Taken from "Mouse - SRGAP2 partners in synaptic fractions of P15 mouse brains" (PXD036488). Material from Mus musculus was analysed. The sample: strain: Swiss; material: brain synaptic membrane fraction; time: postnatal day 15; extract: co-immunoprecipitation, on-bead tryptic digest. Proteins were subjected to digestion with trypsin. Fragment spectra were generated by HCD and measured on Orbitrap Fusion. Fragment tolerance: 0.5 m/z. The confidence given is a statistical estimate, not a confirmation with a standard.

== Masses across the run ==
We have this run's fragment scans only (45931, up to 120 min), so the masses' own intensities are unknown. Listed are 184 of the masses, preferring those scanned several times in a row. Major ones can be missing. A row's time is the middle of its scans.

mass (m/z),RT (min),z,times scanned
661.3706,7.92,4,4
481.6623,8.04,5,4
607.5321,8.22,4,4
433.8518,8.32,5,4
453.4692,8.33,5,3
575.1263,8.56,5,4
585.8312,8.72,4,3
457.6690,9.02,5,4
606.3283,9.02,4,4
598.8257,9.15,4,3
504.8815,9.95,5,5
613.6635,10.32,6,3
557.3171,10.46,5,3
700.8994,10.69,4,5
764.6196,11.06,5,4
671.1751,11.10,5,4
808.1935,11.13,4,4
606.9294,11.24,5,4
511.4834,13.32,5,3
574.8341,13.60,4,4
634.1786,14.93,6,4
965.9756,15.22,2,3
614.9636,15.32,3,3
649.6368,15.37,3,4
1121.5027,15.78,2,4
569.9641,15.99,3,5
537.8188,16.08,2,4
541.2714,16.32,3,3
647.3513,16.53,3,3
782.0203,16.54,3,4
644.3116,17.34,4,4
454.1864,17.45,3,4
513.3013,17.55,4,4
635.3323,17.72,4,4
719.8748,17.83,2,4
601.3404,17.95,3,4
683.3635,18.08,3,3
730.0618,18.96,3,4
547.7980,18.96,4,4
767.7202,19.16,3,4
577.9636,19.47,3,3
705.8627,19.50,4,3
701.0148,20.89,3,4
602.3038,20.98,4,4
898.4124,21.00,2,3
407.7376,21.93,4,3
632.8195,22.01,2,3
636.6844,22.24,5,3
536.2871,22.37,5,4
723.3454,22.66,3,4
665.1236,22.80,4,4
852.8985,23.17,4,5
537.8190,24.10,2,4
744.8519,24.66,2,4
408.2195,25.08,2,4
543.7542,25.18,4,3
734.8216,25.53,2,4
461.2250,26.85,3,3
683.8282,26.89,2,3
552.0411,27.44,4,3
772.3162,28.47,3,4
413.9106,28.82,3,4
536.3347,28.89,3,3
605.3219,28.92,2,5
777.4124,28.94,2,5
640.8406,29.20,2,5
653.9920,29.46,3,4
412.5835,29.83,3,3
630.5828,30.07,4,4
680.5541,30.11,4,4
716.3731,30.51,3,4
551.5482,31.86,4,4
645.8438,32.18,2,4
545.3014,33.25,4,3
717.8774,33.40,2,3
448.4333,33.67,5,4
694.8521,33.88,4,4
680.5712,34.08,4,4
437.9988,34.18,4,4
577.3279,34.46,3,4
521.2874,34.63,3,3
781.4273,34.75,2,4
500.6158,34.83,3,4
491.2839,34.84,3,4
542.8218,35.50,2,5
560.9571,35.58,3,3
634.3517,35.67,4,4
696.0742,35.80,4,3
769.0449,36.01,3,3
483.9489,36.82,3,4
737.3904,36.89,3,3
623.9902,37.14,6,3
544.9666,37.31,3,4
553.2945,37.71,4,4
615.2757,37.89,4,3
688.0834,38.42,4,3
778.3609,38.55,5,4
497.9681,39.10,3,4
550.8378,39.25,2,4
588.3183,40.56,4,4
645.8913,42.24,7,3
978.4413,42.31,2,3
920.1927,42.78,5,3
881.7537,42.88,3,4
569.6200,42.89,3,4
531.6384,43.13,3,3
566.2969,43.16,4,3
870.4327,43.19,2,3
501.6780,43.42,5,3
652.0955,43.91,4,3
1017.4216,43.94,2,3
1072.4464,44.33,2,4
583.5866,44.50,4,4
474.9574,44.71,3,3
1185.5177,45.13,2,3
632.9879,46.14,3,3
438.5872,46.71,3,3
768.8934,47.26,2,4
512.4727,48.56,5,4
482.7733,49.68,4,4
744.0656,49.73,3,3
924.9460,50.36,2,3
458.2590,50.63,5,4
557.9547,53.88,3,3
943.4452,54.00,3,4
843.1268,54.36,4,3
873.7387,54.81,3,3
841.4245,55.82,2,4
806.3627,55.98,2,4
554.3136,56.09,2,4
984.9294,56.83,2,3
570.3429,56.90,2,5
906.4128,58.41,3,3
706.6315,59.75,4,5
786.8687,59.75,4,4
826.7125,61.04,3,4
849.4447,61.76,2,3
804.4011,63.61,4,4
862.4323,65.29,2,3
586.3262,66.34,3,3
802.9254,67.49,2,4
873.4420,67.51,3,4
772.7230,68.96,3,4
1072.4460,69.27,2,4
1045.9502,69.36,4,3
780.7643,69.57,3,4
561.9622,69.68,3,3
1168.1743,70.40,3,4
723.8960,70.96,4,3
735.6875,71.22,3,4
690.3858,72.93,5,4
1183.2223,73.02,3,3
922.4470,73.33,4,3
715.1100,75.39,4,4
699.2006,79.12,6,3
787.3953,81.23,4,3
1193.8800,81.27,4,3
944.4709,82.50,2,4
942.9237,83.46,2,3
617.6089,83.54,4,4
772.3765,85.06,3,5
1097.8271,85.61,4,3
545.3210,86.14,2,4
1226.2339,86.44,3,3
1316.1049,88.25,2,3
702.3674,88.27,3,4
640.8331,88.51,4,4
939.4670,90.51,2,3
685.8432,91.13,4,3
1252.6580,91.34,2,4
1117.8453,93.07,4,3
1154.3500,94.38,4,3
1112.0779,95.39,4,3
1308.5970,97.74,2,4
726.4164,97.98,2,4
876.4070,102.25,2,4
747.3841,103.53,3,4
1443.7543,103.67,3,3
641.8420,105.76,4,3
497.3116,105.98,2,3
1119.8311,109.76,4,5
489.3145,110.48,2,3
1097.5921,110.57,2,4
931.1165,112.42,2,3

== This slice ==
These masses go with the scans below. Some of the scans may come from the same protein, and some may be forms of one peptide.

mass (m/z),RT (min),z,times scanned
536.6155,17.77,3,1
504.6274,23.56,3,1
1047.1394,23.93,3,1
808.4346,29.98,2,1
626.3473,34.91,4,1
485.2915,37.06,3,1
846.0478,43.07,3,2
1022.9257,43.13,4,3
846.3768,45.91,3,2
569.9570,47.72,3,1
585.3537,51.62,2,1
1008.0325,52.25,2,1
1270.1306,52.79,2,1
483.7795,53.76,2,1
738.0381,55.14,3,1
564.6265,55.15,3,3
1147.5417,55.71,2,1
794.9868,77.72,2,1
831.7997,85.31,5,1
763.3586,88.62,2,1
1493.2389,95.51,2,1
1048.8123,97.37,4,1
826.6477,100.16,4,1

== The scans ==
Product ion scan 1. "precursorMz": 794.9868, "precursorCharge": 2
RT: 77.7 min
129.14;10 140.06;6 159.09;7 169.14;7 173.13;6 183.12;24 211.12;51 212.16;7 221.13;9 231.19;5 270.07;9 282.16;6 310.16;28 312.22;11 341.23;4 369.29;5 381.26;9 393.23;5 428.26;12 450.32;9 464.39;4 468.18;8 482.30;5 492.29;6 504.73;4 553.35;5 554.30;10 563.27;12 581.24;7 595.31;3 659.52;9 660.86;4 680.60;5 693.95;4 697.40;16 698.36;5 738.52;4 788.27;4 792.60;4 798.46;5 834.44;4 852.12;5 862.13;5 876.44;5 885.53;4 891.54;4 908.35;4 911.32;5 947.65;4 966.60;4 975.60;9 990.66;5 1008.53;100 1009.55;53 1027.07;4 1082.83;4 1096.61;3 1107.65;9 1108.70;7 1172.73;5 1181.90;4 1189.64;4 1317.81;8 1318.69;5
Top hit: ASIPLVPLTPATPIAK
Match confidence: 0.99
Not ruled out: nothing close
Source protein: Immunoglobulin G-binding protein G (spg, P06654, Streptococcus sp.), a common contaminant
Annotation: y4 = 428.26 | y7 = 697.40 | y8 = 798.46 | y10 = 1008.53 | y11 = 1107.65 | y11++ = 554.30 | y13 = 1317.81 | y13++ = 659.52 | b2 = 159.09 | b4 = 369.29 | b5 = 482.30 | y1-H2O = 129.14 | y10-H2O = 990.66 | b5-H2O = 464.39 | b6-H2O = 563.27 | a4 = 341.23 | a6 = 553.35 | y7 iso1 = 698.36 | y10 iso1 = 1009.55 | y11 iso1 = 1108.70 | y13 iso1 = 1318.69

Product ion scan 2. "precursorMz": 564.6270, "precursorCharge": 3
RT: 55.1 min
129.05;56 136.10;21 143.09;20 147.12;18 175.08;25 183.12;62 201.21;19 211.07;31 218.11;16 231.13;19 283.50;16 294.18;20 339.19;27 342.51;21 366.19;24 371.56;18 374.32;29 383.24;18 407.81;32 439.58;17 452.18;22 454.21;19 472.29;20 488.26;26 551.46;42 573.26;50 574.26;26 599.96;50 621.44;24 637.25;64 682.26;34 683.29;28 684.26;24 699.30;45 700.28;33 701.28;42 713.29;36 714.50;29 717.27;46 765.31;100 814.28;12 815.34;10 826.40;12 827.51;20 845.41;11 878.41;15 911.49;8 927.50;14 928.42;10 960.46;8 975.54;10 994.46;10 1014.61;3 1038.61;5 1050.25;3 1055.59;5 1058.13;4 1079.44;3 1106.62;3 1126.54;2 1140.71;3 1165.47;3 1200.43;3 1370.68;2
Top hit: NMKELTPLQAMM(+15.99)LR
Match confidence: 0.75
Not ruled out: NMKELTPLQAM(+15.99)MLR 0.25
Localization is not certain.
Source protein: WW domain-binding protein 11 (Wbp11, Q923D5)
Annotation for the leading candidate: y1 = 175.08 | y4++ = 283.50 | y5 = 637.25 | y6 = 765.31 | y6++ = 383.24 | y7 = 878.41 | y7++ = 439.58 | y8 = 975.54 | y8++ = 488.26 | b6 = 717.27 | b7 = 814.28 | b7++ = 407.81 | b8 = 927.50 | b9 = 1055.59 | b10 = 1126.54 | b6-H2O = 699.30 | b9-NH3 = 1038.61 | y3++ or a2 = 218.11 | b8 iso1 = 928.42

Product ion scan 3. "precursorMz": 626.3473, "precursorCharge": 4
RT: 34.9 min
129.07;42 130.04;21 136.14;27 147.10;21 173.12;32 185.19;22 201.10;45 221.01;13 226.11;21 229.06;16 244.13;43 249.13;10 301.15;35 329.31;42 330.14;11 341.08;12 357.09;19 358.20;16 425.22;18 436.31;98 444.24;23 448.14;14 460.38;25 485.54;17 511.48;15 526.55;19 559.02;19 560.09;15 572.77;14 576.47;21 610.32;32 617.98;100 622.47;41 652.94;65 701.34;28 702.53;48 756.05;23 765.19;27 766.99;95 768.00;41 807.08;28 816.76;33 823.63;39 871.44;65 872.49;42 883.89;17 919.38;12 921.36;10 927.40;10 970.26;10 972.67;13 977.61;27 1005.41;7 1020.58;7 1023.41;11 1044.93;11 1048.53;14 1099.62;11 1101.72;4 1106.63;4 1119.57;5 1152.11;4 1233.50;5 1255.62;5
Top hit: AEVTLRHLQAQGVEVPSKDSLPK
Match confidence: 0.99
Not ruled out: nothing close
Source protein: Eukaryotic translation initiation factor 5B (Eif5b, Q05D44)
Annotation: y1 = 147.10 | y2 = 244.13 | y3 = 357.09 | y4 = 444.24 | y8 = 871.44 | y8++ = 436.31 | y10 = 1099.62 | y12 = 1255.62 | y21++ = 1152.11 | b2 = 201.10 | b9 = 1048.53 | b10 = 1119.57 | b12++ = 652.94 | b13++ = 702.53 | b14++ = 766.99 | b15++ = 816.76 | b18++ = 972.67 | y1-H2O = 129.07 | y2-H2O = 226.11 | b10-H2O = 1101.72 | a2 = 173.12 | a9 = 1020.58 | y8 iso1 = 872.49

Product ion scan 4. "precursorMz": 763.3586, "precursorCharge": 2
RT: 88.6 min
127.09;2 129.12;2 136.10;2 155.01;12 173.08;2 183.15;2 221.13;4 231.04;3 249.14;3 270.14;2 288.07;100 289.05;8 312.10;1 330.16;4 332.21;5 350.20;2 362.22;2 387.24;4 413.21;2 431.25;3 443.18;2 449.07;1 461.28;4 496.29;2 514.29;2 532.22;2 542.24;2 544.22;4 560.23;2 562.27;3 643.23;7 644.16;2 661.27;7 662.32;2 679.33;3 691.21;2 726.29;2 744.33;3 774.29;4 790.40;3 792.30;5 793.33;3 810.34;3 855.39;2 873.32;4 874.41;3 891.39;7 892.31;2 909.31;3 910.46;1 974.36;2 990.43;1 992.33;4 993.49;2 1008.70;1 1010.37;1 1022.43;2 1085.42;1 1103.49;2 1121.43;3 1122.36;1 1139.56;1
Top hit: TFTVTEMVTEVPGD
Match confidence: 0.99
Not ruled out: nothing close
Source protein: Immunoglobulin G-binding protein G (spg, P06654, Streptococcus sp.), a common contaminant
Annotation: y3 = 288.07 | y4 = 387.24 | b2 = 249.14 | b6 = 679.33 | b7 = 810.34 | b8 = 909.31 | y3-H2O = 270.14 | b2-H2O = 231.04 | b3-H2O = 332.21 | b4-H2O = 431.25 | b5-H2O = 532.22 | b6-H2O = 661.27 | b7-H2O = 792.30 | b8-H2O = 891.39 | b10-H2O = 1121.43 | a2 = 221.13 | b7-H2O iso1 = 793.33 | b8-H2O iso1 = 892.31 | b8 iso1 = 910.46 | b10-H2O iso1 = 1122.36

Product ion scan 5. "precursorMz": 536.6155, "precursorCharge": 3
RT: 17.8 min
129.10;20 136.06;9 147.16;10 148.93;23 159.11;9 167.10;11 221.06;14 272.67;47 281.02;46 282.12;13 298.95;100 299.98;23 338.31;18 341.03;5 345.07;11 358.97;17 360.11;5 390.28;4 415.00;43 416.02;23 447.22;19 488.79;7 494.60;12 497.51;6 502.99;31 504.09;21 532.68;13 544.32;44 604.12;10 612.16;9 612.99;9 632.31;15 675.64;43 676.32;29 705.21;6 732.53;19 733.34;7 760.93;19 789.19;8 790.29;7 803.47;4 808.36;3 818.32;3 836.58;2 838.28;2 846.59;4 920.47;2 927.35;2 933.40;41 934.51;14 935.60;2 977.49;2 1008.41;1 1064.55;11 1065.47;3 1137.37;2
Top hit: SGLSVRFADMPGKSR
Match confidence: 0.99
Not ruled out: nothing close
Source protein: WW domain-binding protein 11 (Wbp11, Q923D5)
Annotation: y3 = 390.28 | y4 = 447.22 | y5 = 544.32 | y5++ = 272.67 | y6++ = 338.31 | y9 = 1008.41 | y11++ = 632.31 | y12++ = 676.32 | y13++ = 732.53 | y13+++ = 488.79 | y14++ = 760.93 | b4 = 345.07 | b8 = 818.32 | b9 = 933.40 | b10 = 1064.55 | b10++ = 532.68 | b9 iso1 = 934.51 | b10 iso1 = 1065.47

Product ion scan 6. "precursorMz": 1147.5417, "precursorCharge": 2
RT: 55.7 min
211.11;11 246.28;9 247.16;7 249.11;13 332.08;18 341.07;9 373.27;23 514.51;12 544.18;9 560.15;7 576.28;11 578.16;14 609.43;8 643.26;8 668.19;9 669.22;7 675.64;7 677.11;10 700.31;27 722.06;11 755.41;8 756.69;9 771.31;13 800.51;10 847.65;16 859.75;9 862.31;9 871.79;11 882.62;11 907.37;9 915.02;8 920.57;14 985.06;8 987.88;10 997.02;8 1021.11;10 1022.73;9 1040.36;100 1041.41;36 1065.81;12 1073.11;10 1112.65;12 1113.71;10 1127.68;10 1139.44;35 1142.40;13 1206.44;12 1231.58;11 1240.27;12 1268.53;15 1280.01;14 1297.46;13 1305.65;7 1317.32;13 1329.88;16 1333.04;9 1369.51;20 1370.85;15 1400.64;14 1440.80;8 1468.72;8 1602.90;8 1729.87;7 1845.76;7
Top hit: TFTVTEM(+15.99)VTEVPGDAPTEPEK
Match confidence: 0.99
Not ruled out: nothing close
Source protein: Immunoglobulin G-binding protein G (spg, P06654, Streptococcus sp.), a common contaminant
Annotation: y3 = 373.27 | y6 = 700.31 | y7 = 771.31 | y10 = 1040.36 | y11 = 1139.44 | y12 = 1268.53 | y13 = 1369.51 | y14 = 1468.72 | y17 = 1845.76 | b2 = 249.11 | b3-H2O = 332.08 | b8-H2O = 907.37 | y10 iso1 = 1041.41

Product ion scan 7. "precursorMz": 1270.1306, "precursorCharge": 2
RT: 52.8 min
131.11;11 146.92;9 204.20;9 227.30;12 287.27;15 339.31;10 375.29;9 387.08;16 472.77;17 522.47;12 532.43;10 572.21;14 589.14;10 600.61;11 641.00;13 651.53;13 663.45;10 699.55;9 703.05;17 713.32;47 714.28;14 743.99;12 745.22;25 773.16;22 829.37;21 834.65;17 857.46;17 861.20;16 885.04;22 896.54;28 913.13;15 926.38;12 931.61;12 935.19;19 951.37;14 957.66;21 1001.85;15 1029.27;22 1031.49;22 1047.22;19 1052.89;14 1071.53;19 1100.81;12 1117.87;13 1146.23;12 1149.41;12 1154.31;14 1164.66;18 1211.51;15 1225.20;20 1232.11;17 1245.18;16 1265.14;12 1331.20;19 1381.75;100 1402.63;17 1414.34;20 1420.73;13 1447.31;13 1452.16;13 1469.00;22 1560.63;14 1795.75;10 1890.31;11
Top hit: IIADDSEAANASPGPVSSGSPLQVEK
Match confidence: 0.90
Not ruled out: nothing close
Source protein: A-kinase anchor protein SPHKAP (Sphkap, Q6NSW3)
Annotation: y3 = 375.29 | y6 = 713.32 | y8 = 857.46 | y10 = 1031.49 | y14 = 1381.75 | b2 = 227.30 | b11 = 1071.53 | y6 iso1 = 714.28

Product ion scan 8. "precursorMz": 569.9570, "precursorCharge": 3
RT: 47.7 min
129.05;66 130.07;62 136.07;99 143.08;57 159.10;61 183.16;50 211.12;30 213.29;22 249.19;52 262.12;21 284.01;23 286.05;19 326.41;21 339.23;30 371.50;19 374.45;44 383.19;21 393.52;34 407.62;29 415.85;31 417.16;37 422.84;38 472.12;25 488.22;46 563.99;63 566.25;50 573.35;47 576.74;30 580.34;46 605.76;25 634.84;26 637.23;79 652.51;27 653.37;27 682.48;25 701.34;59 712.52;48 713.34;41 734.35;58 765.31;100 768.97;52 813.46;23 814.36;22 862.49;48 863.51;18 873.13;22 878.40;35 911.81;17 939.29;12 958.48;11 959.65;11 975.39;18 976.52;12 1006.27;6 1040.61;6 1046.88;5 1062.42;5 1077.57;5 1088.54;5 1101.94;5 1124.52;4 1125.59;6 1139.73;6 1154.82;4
Top hit: NM(+15.99)KELTPLQAMM(+15.99)LR
Match confidence: 0.65
Not ruled out: NM(+15.99)KELTPLQAM(+15.99)MLR 0.25
Localization is not certain.
Source protein: WW domain-binding protein 11 (Wbp11, Q923D5)
Annotation for the leading candidate: y4 = 566.25 | y5 = 637.23 | y6 = 765.31 | y6++ = 383.19 | y7 = 878.40 | y8 = 975.39 | y8++ = 488.22 | b2 = 262.12 | b7++ = 415.85 | b8++ = 472.12 | y3-H2O = 417.16 | y8-NH3 = 958.48 | b10-H2O = 1124.52 | b10-NH3 = 1125.59 | parent-H2O+++ = 563.99 | y8 iso1 = 976.52

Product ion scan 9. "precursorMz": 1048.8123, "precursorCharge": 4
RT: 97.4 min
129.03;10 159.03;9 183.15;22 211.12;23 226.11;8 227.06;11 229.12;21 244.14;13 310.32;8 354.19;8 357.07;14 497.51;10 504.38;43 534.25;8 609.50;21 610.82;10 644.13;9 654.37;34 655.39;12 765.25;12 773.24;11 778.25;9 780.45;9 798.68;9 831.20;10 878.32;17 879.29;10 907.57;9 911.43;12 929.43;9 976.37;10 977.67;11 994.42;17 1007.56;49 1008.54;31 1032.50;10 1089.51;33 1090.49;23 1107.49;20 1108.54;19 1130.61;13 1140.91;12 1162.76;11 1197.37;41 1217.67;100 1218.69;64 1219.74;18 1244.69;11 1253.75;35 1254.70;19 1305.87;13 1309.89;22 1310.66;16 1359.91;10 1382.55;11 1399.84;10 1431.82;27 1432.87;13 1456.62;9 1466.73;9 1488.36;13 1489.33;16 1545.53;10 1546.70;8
Top hit: unidentified

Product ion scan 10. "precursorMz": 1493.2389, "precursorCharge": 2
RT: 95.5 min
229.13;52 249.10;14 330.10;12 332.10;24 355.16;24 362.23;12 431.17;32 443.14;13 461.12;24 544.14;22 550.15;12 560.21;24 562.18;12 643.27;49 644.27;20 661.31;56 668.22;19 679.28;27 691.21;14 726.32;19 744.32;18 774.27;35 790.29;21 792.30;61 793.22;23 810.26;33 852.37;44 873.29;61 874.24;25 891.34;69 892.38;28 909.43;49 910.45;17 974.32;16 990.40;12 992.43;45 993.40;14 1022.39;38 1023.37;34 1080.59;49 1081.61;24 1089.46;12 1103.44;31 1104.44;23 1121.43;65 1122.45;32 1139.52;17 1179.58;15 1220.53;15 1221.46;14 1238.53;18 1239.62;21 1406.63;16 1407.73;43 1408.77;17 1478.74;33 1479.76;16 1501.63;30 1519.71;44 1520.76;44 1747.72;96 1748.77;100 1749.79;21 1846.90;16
Relative to scan 4, the neutral mass is about 1459.76 Da heavier. The peaks in common include that scan's b2, b6, b7 and b8. Moved by the same mass: that scan's y3 to 1747.72 (y17 here), y4 to 1846.90 (y18 here).
Top hit: TFTVTEMVTEVPGDAPTEPEKPEASIPL
Match confidence: 0.90
Not ruled out: nothing close
Source protein: Immunoglobulin G-binding protein G (spg, P06654, Streptococcus sp.), a common contaminant
Annotation: y2 = 229.13 | y7 = 726.32 | y10 = 1080.59 | y13 = 1407.73 | y14 = 1478.74 | y17 = 1747.72 | y18 = 1846.90 | b2 = 249.10 | b5 = 550.15 | b6 = 679.28 | b7 = 810.26 | b8 = 909.43 | b10 = 1139.52 | b11 = 1238.53 | b3-H2O = 332.10 | b4-H2O = 431.17 | b6-H2O = 661.31 | b7-H2O = 792.30 | b8-H2O = 891.34 | b9-H2O = 992.43 | b10-H2O = 1121.43 | b11-H2O = 1220.53 | b7-H2O iso1 = 793.22 | b8-H2O iso1 = 892.38 | b8 iso1 = 910.45 | b9-H2O iso1 = 993.40 | y10 iso1 = 1081.61 | b10-H2O iso1 = 1122.45 | b11-H2O iso1 = 1221.46 | y13 iso1 = 1408.77 | y14 iso1 = 1479.76 | y17 iso1 = 1748.77

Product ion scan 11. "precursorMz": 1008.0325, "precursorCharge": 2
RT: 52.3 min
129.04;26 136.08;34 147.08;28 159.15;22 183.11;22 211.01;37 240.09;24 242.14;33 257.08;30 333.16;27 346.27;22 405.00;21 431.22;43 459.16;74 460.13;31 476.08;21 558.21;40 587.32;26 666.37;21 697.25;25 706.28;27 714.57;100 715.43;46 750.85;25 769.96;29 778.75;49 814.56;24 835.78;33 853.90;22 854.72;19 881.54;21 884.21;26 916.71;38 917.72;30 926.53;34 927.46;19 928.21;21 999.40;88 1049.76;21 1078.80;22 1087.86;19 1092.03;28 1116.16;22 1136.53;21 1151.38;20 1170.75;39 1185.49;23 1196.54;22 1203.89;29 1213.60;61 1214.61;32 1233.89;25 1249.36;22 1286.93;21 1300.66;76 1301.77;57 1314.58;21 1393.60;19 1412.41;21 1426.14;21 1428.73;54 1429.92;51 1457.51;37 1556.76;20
Top hit: (-17.03)-QAYLQQSGTELVRPGASVK
Match confidence: 0.99
Not ruled out: nothing close
Source protein: Anti-HIV fusion peptide monocolonal anitbody heavy chain vFP4.01 (A0A2S0DFI5)
Annotation: y1 = 147.08 | y3 = 333.16 | y6 = 558.21 | y7 = 714.57 | y9 = 926.53 | y12 = 1213.60 | y13 = 1300.66 | y14 = 1428.73 | y15 = 1556.76 | y15++ = 778.75 | y16++ = 835.78 | b2 = 183.11 | b3 = 346.27 | b4 = 459.16 | b5 = 587.32 | b13 = 1457.51 | y1-H2O = 129.04 | y12-NH3 = 1196.54 | b6-H2O = 697.25 | b11-NH3 = 1185.49 | a4 = 431.22 | parent-H2O++ = 999.40 | imm(Y) = 136.08 | b4 iso1 = 460.13 | y9 iso1 = 927.46 | y12 iso1 = 1214.61 | y13 iso1 = 1301.77 | y14 iso1 = 1429.92

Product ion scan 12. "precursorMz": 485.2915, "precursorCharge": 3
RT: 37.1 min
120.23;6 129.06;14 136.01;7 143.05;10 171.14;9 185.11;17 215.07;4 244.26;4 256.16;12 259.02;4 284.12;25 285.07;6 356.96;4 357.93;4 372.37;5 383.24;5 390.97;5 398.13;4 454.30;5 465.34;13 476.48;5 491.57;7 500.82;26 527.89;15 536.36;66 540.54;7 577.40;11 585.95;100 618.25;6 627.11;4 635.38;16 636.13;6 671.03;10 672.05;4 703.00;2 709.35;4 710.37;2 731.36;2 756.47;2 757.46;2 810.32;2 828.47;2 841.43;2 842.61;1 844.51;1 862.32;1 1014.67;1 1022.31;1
Top hit: (+42.01)-AAVVAATALKGRGAR
Match confidence: 0.99
Not ruled out: nothing close
Source protein: Probable thioesterase PNKD (Pnkd, Q69ZP3)
Annotation: y7 = 757.46 | y8 = 828.47 | y9++ = 465.34 | y10++ = 500.82 | y11++ = 536.36 | y12++ = 585.95 | y13++ = 635.38 | y14++ = 671.03 | b2 = 185.11 | b3 = 284.12 | b4 = 383.24 | b5 = 454.30 | b9 = 810.32 | a3 = 256.16

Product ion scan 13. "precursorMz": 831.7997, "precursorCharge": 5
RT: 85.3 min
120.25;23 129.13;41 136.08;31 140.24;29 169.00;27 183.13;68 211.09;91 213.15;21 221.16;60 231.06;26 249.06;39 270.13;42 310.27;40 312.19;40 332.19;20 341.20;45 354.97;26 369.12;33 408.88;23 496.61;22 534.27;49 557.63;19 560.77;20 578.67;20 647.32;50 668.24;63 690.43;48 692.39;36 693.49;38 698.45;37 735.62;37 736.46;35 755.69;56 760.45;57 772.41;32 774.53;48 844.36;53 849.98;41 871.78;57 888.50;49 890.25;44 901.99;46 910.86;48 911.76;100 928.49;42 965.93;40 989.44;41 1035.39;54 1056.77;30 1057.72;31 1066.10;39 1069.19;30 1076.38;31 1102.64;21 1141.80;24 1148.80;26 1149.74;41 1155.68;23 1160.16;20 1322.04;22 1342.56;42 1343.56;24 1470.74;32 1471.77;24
Top hit: NHEEEMKDLRNVSTGDVNVEMNAAPGVDLTQLLNNMR picked at isotope +1
Match confidence: 0.80
Not ruled out: NHEEEMKDLRNVSTGDVN(+0.98)VEMNAAPGVDLTQLLNNMR 0.05
Source protein: Keratin, type I cytoskeletal 10 (KRT10, P13645, Homo sapiens) (or a close relative), a common contaminant
Annotation for the leading candidate: y4 = 534.27 | y5 = 647.32 | y6 = 760.45 | y7 = 888.50 | y8 = 989.44 | y9 = 1102.64 | y13 = 1470.74 | b16++ = 928.49 | b18++ = 1035.39 | b20++ = 1148.80 | b24++ = 1342.56 | y13 iso1 = 1471.77

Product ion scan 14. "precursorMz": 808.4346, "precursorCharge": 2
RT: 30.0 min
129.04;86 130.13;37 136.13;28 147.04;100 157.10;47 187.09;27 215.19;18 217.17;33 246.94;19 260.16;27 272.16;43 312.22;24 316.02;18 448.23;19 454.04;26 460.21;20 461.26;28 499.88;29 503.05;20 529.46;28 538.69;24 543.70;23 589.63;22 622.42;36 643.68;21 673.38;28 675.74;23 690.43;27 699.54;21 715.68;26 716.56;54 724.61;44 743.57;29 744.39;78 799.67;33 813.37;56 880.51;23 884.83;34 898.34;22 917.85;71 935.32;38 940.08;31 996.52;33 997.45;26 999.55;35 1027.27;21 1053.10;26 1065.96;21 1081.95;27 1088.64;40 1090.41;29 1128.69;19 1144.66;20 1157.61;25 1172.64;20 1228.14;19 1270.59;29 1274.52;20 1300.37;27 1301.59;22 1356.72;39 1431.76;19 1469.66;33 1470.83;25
Top hit: AISAENERVGELSLK
Match confidence: 0.99
Not ruled out: nothing close
Source protein: Cytoplasmic dynein 2 intermediate chain 1 (Dync2i1, Q8C761)
Annotation: y1 = 147.04 | y2 = 260.16 | y4 = 460.21 | y10 = 1144.66 | y13 = 1431.76 | y13++ = 716.56 | b3 = 272.16 | b10 = 1027.27 | b13 = 1356.72 | b14 = 1469.66 | y1-H2O = 129.04 | b5-H2O = 454.04 | a2 = 157.10 | parent-H2O++ = 799.67 | b14 iso1 = 1470.83

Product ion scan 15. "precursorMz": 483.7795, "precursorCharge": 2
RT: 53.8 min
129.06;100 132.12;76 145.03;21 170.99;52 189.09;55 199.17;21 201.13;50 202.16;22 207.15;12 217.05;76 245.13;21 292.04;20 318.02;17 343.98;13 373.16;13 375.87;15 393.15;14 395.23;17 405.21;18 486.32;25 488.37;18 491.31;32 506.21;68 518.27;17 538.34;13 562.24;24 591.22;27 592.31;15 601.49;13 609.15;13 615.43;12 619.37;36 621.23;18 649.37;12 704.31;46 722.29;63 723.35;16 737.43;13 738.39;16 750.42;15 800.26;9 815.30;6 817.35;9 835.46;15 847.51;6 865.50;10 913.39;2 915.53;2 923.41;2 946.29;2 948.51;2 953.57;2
Top hit: TDTYKLIL
Match confidence: 0.99
Not ruled out: nothing close
Source protein: Immunoglobulin G-binding protein G (spg, P06654, Streptococcus sp.), a common contaminant
Annotation: y1 = 132.12 | y2 = 245.13 | y4 = 486.32 | y5 = 649.37 | y6 = 750.42 | y6++ = 375.87 | y7 = 865.50 | b2 = 217.05 | b3 = 318.02 | b5 = 609.15 | b6 = 722.29 | b7 = 835.46 | y7-H2O = 847.51 | b5-H2O = 591.22 | b6-H2O = 704.31 | b7-H2O = 817.35 | a2 = 189.09 | b6 iso1 = 723.35

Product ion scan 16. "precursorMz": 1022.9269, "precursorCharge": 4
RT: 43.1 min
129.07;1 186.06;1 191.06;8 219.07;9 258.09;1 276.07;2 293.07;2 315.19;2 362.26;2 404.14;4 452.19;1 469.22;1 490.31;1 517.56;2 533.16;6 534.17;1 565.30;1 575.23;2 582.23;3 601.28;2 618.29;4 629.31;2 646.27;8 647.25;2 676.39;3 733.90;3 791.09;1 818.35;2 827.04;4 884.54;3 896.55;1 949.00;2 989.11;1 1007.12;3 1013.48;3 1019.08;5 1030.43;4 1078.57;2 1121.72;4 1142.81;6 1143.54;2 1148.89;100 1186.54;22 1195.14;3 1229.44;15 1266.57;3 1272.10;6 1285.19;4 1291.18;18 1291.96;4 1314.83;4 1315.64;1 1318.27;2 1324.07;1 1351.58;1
Top hit: M(+15.99)AGQEIPEEGREVEEFSEEEDADDSDDSEAEKQSQK
Match confidence: 0.99
Not ruled out: nothing close
Source protein: WW domain-binding protein 11 (Wbp11, Q923D5)
Annotation: y5 = 618.29 | y7 = 818.35 | y12 = 1351.58 | y12++ = 676.39 | y13++ = 733.90 | y15++ = 827.04 | y16++ = 884.54 | y17++ = 949.00 | y18++ = 1013.48 | y20++ = 1121.72 | y21++ = 1195.14 | y30+++ = 1148.89 | y32+++ = 1229.44 | y34+++ = 1291.18 | b2 = 219.07 | b3 = 276.07 | b4 = 404.14 | b5 = 533.16 | b6 = 646.27 | b6-NH3 = 629.31 | a2 = 191.06 | b5 iso1 = 534.17 | b6 iso1 = 647.25

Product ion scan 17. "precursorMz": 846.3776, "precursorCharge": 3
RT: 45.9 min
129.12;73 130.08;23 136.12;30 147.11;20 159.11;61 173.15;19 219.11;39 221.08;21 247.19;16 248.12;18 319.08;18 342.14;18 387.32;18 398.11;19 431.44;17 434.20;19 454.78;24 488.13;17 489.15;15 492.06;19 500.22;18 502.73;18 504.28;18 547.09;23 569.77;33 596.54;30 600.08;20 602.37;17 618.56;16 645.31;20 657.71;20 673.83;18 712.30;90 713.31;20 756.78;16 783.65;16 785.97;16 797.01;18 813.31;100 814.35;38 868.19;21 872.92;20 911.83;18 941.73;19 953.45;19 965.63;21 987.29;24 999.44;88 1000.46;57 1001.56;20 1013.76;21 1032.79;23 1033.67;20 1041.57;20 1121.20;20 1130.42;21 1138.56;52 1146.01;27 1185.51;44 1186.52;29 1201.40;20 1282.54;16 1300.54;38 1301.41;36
Top hit: VFKQYANDN(+0.98)GVDGEWTYDDATK
Match confidence: 0.45
Not ruled out: VFKQ(+0.98)YANDNGVDGEWTYDDATK 0.40; VFKQYAN(+0.98)DNGVDGEWTYDDATK 0.15
Localization is not certain.
Source protein: Immunoglobulin G-binding protein G (spg, P06654, Streptococcus sp.), a common contaminant
Annotation for the leading candidate: y1 = 147.11 | y2 = 248.12 | y3 = 319.08 | y4 = 434.20 | y6 = 712.30 | y7 = 813.31 | y8 = 999.44 | y8++ = 500.22 | y10 = 1185.51 | y11 = 1300.54 | b2 = 247.19 | b10 = 1138.56 | b10++ = 569.77 | y1-H2O = 129.12 | y11-H2O = 1282.54 | a2 = 219.11 | imm(Y) = 136.12 | imm(W) = 159.11 | y6 iso1 = 713.31 | y7 iso1 = 814.35 | y8 iso1 = 1000.46 | y10 iso1 = 1186.52 | y11 iso1 = 1301.41

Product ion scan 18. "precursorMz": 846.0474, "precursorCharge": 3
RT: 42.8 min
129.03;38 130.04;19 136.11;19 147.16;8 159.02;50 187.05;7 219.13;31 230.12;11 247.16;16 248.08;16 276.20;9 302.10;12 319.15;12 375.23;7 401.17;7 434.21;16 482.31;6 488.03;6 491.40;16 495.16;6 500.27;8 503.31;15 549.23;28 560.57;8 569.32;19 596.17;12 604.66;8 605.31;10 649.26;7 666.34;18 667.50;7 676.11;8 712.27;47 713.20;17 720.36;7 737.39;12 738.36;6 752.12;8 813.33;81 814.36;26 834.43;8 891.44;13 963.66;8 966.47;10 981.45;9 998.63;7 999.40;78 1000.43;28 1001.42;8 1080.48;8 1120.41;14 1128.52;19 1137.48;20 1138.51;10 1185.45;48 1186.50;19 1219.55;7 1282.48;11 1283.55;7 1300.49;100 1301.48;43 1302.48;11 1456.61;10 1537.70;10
Top hit: VFKQYANDNGVDGEWTYDDATK
Match confidence: 0.99
Not ruled out: nothing close
Source protein: Immunoglobulin G-binding protein G (spg, P06654, Streptococcus sp.), a common contaminant
Annotation: y1 = 147.16 | y2 = 248.08 | y3 = 319.15 | y4 = 434.21 | y5 = 549.23 | y6 = 712.27 | y7 = 813.33 | y8 = 999.40 | y8++ = 500.27 | y9 = 1128.52 | y10 = 1185.45 | y11 = 1300.49 | y13 = 1456.61 | b2 = 247.16 | b3 = 375.23 | b4 = 503.31 | b5 = 666.34 | b6 = 737.39 | b8 = 966.47 | b9 = 1080.48 | b10 = 1137.48 | b10++ = 569.32 | b14 = 1537.70 | y1-H2O = 129.03 | y2-H2O = 230.12 | y3-NH3 = 302.10 | y8-H2O = 981.45 | y11-H2O = 1282.48 | y16-H2O++ = 891.44 | b5-NH3 = 649.26 | b10-NH3 = 1120.41 | a2 = 219.13 | imm(Y) = 136.11 | imm(W) = 159.02 | b5 iso1 = 667.50 | y6 iso1 = 713.20 | b6 iso1 = 738.36 | y7 iso1 = 814.36 | y8 iso1 = 1000.43 | b10 iso1 = 1138.51 | y10 iso1 = 1186.50 | y11-H2O iso1 = 1283.55 | y11 iso1 = 1301.48

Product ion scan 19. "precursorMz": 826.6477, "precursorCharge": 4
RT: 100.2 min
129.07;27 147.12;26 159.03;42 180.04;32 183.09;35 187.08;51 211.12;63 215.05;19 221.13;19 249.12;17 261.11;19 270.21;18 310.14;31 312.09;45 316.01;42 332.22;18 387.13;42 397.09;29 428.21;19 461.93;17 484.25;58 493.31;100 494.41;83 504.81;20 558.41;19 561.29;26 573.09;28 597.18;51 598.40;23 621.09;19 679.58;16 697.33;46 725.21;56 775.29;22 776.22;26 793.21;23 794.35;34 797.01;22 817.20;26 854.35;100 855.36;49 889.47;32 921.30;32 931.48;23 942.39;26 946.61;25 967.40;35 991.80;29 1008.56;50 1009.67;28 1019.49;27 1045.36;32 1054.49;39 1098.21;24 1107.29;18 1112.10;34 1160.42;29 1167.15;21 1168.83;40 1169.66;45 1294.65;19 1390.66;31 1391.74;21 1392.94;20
Top hit: DAEAWFNEKSKELTTEIDNNIEQISSYK picked at isotope +1
Match confidence: 0.70
Not ruled out: DAEAWFNEKSKELTTEIDNN(+0.98)IEQISSYK 0.05; DAEAWFN(+0.98)EKSKELTTEIDNNIEQISSYK 0.05; DAEAWFNEKSKELTTEIDN(+0.98)NIEQISSYK 0.05
Source protein: Keratin, type I cytoskeletal 10 (KRT10, P13645, Homo sapiens) (or a close relative), a common contaminant
Annotation for the leading candidate: y1 = 147.12 | y2 = 310.14 | y3 = 397.09 | y4 = 484.25 | y5 = 597.18 | y6 = 725.21 | y7 = 854.35 | y8 = 967.40 | b2 = 187.08 | b3 = 316.01 | b4 = 387.13 | b5 = 573.09 | b18++ = 1054.49 | b20++ = 1168.83 | y1-H2O = 129.07 | b10-H2O = 1160.42 | b16-H2O++ = 931.48 | b7-NH3 or b21+++ = 817.20 | imm(W) = 159.03 | y7 iso1 = 855.36

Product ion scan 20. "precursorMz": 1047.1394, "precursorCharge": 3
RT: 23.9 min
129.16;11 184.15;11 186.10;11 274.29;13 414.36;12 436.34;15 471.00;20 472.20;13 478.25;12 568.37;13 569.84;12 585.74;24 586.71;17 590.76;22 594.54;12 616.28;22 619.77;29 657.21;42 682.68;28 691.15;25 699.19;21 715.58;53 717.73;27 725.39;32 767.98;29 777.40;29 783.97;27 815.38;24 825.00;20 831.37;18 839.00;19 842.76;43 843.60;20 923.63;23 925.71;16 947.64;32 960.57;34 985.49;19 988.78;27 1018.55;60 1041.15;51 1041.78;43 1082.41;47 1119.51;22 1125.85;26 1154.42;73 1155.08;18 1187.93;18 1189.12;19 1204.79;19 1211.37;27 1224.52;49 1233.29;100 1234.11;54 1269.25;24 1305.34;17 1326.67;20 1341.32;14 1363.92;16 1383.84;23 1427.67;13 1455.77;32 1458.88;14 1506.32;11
Top hit: none found

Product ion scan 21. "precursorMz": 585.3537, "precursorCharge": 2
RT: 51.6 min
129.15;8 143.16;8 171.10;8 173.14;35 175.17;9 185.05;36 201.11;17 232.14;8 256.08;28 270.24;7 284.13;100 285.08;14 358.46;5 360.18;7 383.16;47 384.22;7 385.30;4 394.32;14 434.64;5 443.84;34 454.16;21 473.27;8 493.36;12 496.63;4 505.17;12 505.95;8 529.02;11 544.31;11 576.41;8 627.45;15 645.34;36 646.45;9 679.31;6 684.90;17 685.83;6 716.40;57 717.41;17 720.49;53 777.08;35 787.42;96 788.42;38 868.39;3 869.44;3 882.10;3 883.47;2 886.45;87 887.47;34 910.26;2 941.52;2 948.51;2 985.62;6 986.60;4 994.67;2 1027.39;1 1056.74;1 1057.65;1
Against scan 12, this peptide measures about 284.16 Da lighter. Recurring here: that scan's b2, b3, b4 and b5. Shifted by that mass, divided by the ion's charge: scan 12's y7 to 473.27 (y4 here), y8 to 544.31 (y5 here), y11++ to 394.32 (y8++ here), y12++ to 443.84 (y9++ here), y13++ to 493.36 (y10++ here).
Top hit: (+42.01)-AAVVAATALKGR
Match confidence: 0.99
Not ruled out: nothing close
Source protein: Probable thioesterase PNKD (Pnkd, Q69ZP3)
Annotation: y1 = 175.17 | y2 = 232.14 | y3 = 360.18 | y4 = 473.27 | y5 = 544.31 | y6 = 645.34 | y7 = 716.40 | y8 = 787.42 | y8++ = 394.32 | y9 = 886.45 | y9++ = 443.84 | y10 = 985.62 | y10++ = 493.36 | y11++ = 529.02 | b2 = 185.05 | b3 = 284.13 | b4 = 383.16 | b5 = 454.16 | y9-H2O = 868.39 | b8-H2O = 679.31 | a3 = 256.08 | parent-H2O++ = 576.41 | b4 iso1 = 384.22 | y6 iso1 = 646.45 | y7 iso1 = 717.41 | y8 iso1 = 788.42 | y9 iso1 = 887.47 | y10 iso1 = 986.60

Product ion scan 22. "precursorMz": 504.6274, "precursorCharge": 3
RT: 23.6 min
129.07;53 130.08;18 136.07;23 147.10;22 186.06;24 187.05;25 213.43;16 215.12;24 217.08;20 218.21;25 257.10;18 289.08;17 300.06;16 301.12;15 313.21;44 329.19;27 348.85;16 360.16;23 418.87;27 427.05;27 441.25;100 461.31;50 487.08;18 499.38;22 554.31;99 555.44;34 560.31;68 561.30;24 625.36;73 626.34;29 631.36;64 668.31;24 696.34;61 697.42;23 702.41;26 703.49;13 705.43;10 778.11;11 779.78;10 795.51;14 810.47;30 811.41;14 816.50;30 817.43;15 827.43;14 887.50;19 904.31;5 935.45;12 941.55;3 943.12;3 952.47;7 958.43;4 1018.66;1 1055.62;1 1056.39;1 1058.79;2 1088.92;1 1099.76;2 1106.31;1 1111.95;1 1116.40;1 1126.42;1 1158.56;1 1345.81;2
Top hit: RGLNLAANAAVTAAAK
Match confidence: 0.99
Not ruled out: nothing close
Source protein: Receptor expression-enhancing protein 2 (Reep2, Q8VCD6)
Annotation: y1 = 147.10 | y2 = 218.21 | y3 = 289.08 | y4 = 360.16 | y5 = 461.31 | y6 = 560.31 | y7 = 631.36 | y8 = 702.41 | y9 = 816.50 | y10 = 887.50 | y11 = 958.43 | b5 = 554.31 | b6 = 625.36 | b6++ = 313.21 | b7 = 696.34 | b7++ = 348.85 | b8 = 810.47 | b10 = 952.47 | y11-NH3 = 941.55 | b10-NH3 = 935.45 | a2 = 186.06 | a1 or y1-H2O = 129.07 | b4 or b9++ = 441.25 | b5 iso1 = 555.44 | y6 iso1 = 561.30 | b6 iso1 = 626.34 | b7 iso1 = 697.42 | y8 iso1 = 703.49 | b8 iso1 = 811.41 | y9 iso1 = 817.43

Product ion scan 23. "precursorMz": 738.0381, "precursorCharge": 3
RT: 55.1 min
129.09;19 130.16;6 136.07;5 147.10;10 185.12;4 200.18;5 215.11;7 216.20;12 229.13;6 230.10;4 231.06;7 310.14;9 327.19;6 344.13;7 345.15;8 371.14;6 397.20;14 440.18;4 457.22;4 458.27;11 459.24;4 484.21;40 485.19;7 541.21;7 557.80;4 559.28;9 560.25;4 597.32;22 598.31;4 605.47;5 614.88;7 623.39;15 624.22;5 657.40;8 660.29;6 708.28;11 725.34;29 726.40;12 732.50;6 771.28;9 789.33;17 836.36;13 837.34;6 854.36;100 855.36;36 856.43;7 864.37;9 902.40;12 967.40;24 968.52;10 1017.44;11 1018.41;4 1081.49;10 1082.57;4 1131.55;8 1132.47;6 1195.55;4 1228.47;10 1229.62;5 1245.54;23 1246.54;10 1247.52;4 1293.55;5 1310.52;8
Top hit: SKELTTEIDNNIEQISSYK
Match confidence: 0.99
Not ruled out: nothing close
Source protein: Keratin, type I cytoskeletal 10 (KRT10, P13645, Homo sapiens) (or a close relative), a common contaminant
Annotation: y1 = 147.10 | y2 = 310.14 | y3 = 397.20 | y4 = 484.21 | y5 = 597.32 | y6 = 725.34 | y7 = 854.36 | y8 = 967.40 | y9 = 1081.49 | y10 = 1195.55 | y11 = 1310.52 | b2 = 216.20 | b3 = 345.15 | b4 = 458.27 | b5 = 559.28 | b6 = 660.29 | b7 = 789.33 | b8 = 902.40 | b9 = 1017.44 | b10 = 1131.55 | b11 = 1245.54 | b11++ = 623.39 | y1-H2O = 129.09 | y6-NH3 = 708.28 | y7-H2O = 836.36 | y11-NH3 = 1293.55 | b3-H2O = 327.19 | b4-H2O = 440.18 | b7-H2O = 771.28 | imm(Y) = 136.07 | b4 iso1 = 459.24 | y4 iso1 = 485.19 | b5 iso1 = 560.25 | y6 iso1 = 726.40 | y7 iso1 = 855.36 | y8 iso1 = 968.52 | b9 iso1 = 1018.41 | y9 iso1 = 1082.57 | b10 iso1 = 1132.47 | b11 iso1 = 1246.54

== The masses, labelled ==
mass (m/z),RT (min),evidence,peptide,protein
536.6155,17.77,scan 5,SGLSVRFADMPGKSR,Wbp11
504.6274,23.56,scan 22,RGLNLAANAAVTAAAK,Reep2
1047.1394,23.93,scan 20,unlabelled,-
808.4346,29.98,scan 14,AISAENERVGELSLK,Dync2i1
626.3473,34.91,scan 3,AEVTLRHLQAQGVEVPSKDSLPK,Eif5b
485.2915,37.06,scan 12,(+42.01)-AAVVAATALKGRGAR,Pnkd
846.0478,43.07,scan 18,VFKQYANDNGVDGEWTYDDATK,"spg of Streptococcus sp., a contaminant"
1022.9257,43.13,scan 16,M(+15.99)AGQEIPEEGREVEEFSEEEDADDSDDSEAEKQSQK,Wbp11
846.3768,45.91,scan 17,VFKQYANDN(+0.98)GVDGEWTYDDATK (site uncertain),"spg of Streptococcus sp., a contaminant"
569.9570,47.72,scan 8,NM(+15.99)KELTPLQAMM(+15.99)LR (site uncertain),Wbp11
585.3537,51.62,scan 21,(+42.01)-AAVVAATALKGR,Pnkd
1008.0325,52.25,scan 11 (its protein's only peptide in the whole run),(-17.03)-QAYLQQSGTELVRPGASVK,Anti-HIV fusion peptide monocolonal anitbody heavy chain vFP4.01 (A0A2S0DFI5) (rests on one peptide)
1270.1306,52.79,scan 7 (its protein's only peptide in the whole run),IIADDSEAANASPGPVSSGSPLQVEK,Sphkap (rests on one peptide)
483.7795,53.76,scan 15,TDTYKLIL,"spg of Streptococcus sp., a contaminant"
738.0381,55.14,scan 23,SKELTTEIDNNIEQISSYK,"KRT10 of Homo sapiens (or a close relative), a contaminant"
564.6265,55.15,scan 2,NMKELTPLQAMM(+15.99)LR (site uncertain),Wbp11
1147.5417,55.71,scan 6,TFTVTEM(+15.99)VTEVPGDAPTEPEK,"spg of Streptococcus sp., a contaminant"
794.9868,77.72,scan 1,ASIPLVPLTPATPIAK,"spg of Streptococcus sp., a contaminant"
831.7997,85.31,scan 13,NHEEEMKDLRNVSTGDVNVEMNAAPGVDLTQLLNNMR picked at isotope +1 (modification uncertain),"KRT10 of Homo sapiens (or a close relative), a contaminant"
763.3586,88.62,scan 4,TFTVTEMVTEVPGD,"spg of Streptococcus sp., a contaminant"
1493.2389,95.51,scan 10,TFTVTEMVTEVPGDAPTEPEKPEASIPL,"spg of Streptococcus sp., a contaminant"
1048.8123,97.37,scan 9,unlabelled,-
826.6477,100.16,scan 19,DAEAWFNEKSKELTTEIDNNIEQISSYK picked at isotope +1 (modification uncertain),"KRT10 of Homo sapiens (or a close relative), a contaminant"

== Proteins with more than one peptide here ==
- Scans 1, 4, 6, 10, 15, 17 and 18: 6 peptides of Immunoglobulin G-binding protein G (spg, P06654, Streptococcus sp.), a common contaminant. These scans cover residues 226-233, 255-276 and 347-385 of its 448 residues.
- Scans 2, 5, 8 and 16: 3 peptides of WW domain-binding protein 11 (Wbp11, Q923D5). These scans cover residues 304-318 and 323-372 of its 641 residues.
- Scans 12 and 21: 2 peptides of Probable thioesterase PNKD (Pnkd, Q69ZP3). These scans cover residues 2-16 of its 385 residues.
- Scans 13, 19 and 23: 3 peptides of Keratin, type I cytoskeletal 10 (KRT10, P13645, Homo sapiens), a common contaminant. These scans cover residues 286-322 and 335-362 of its 584 residues.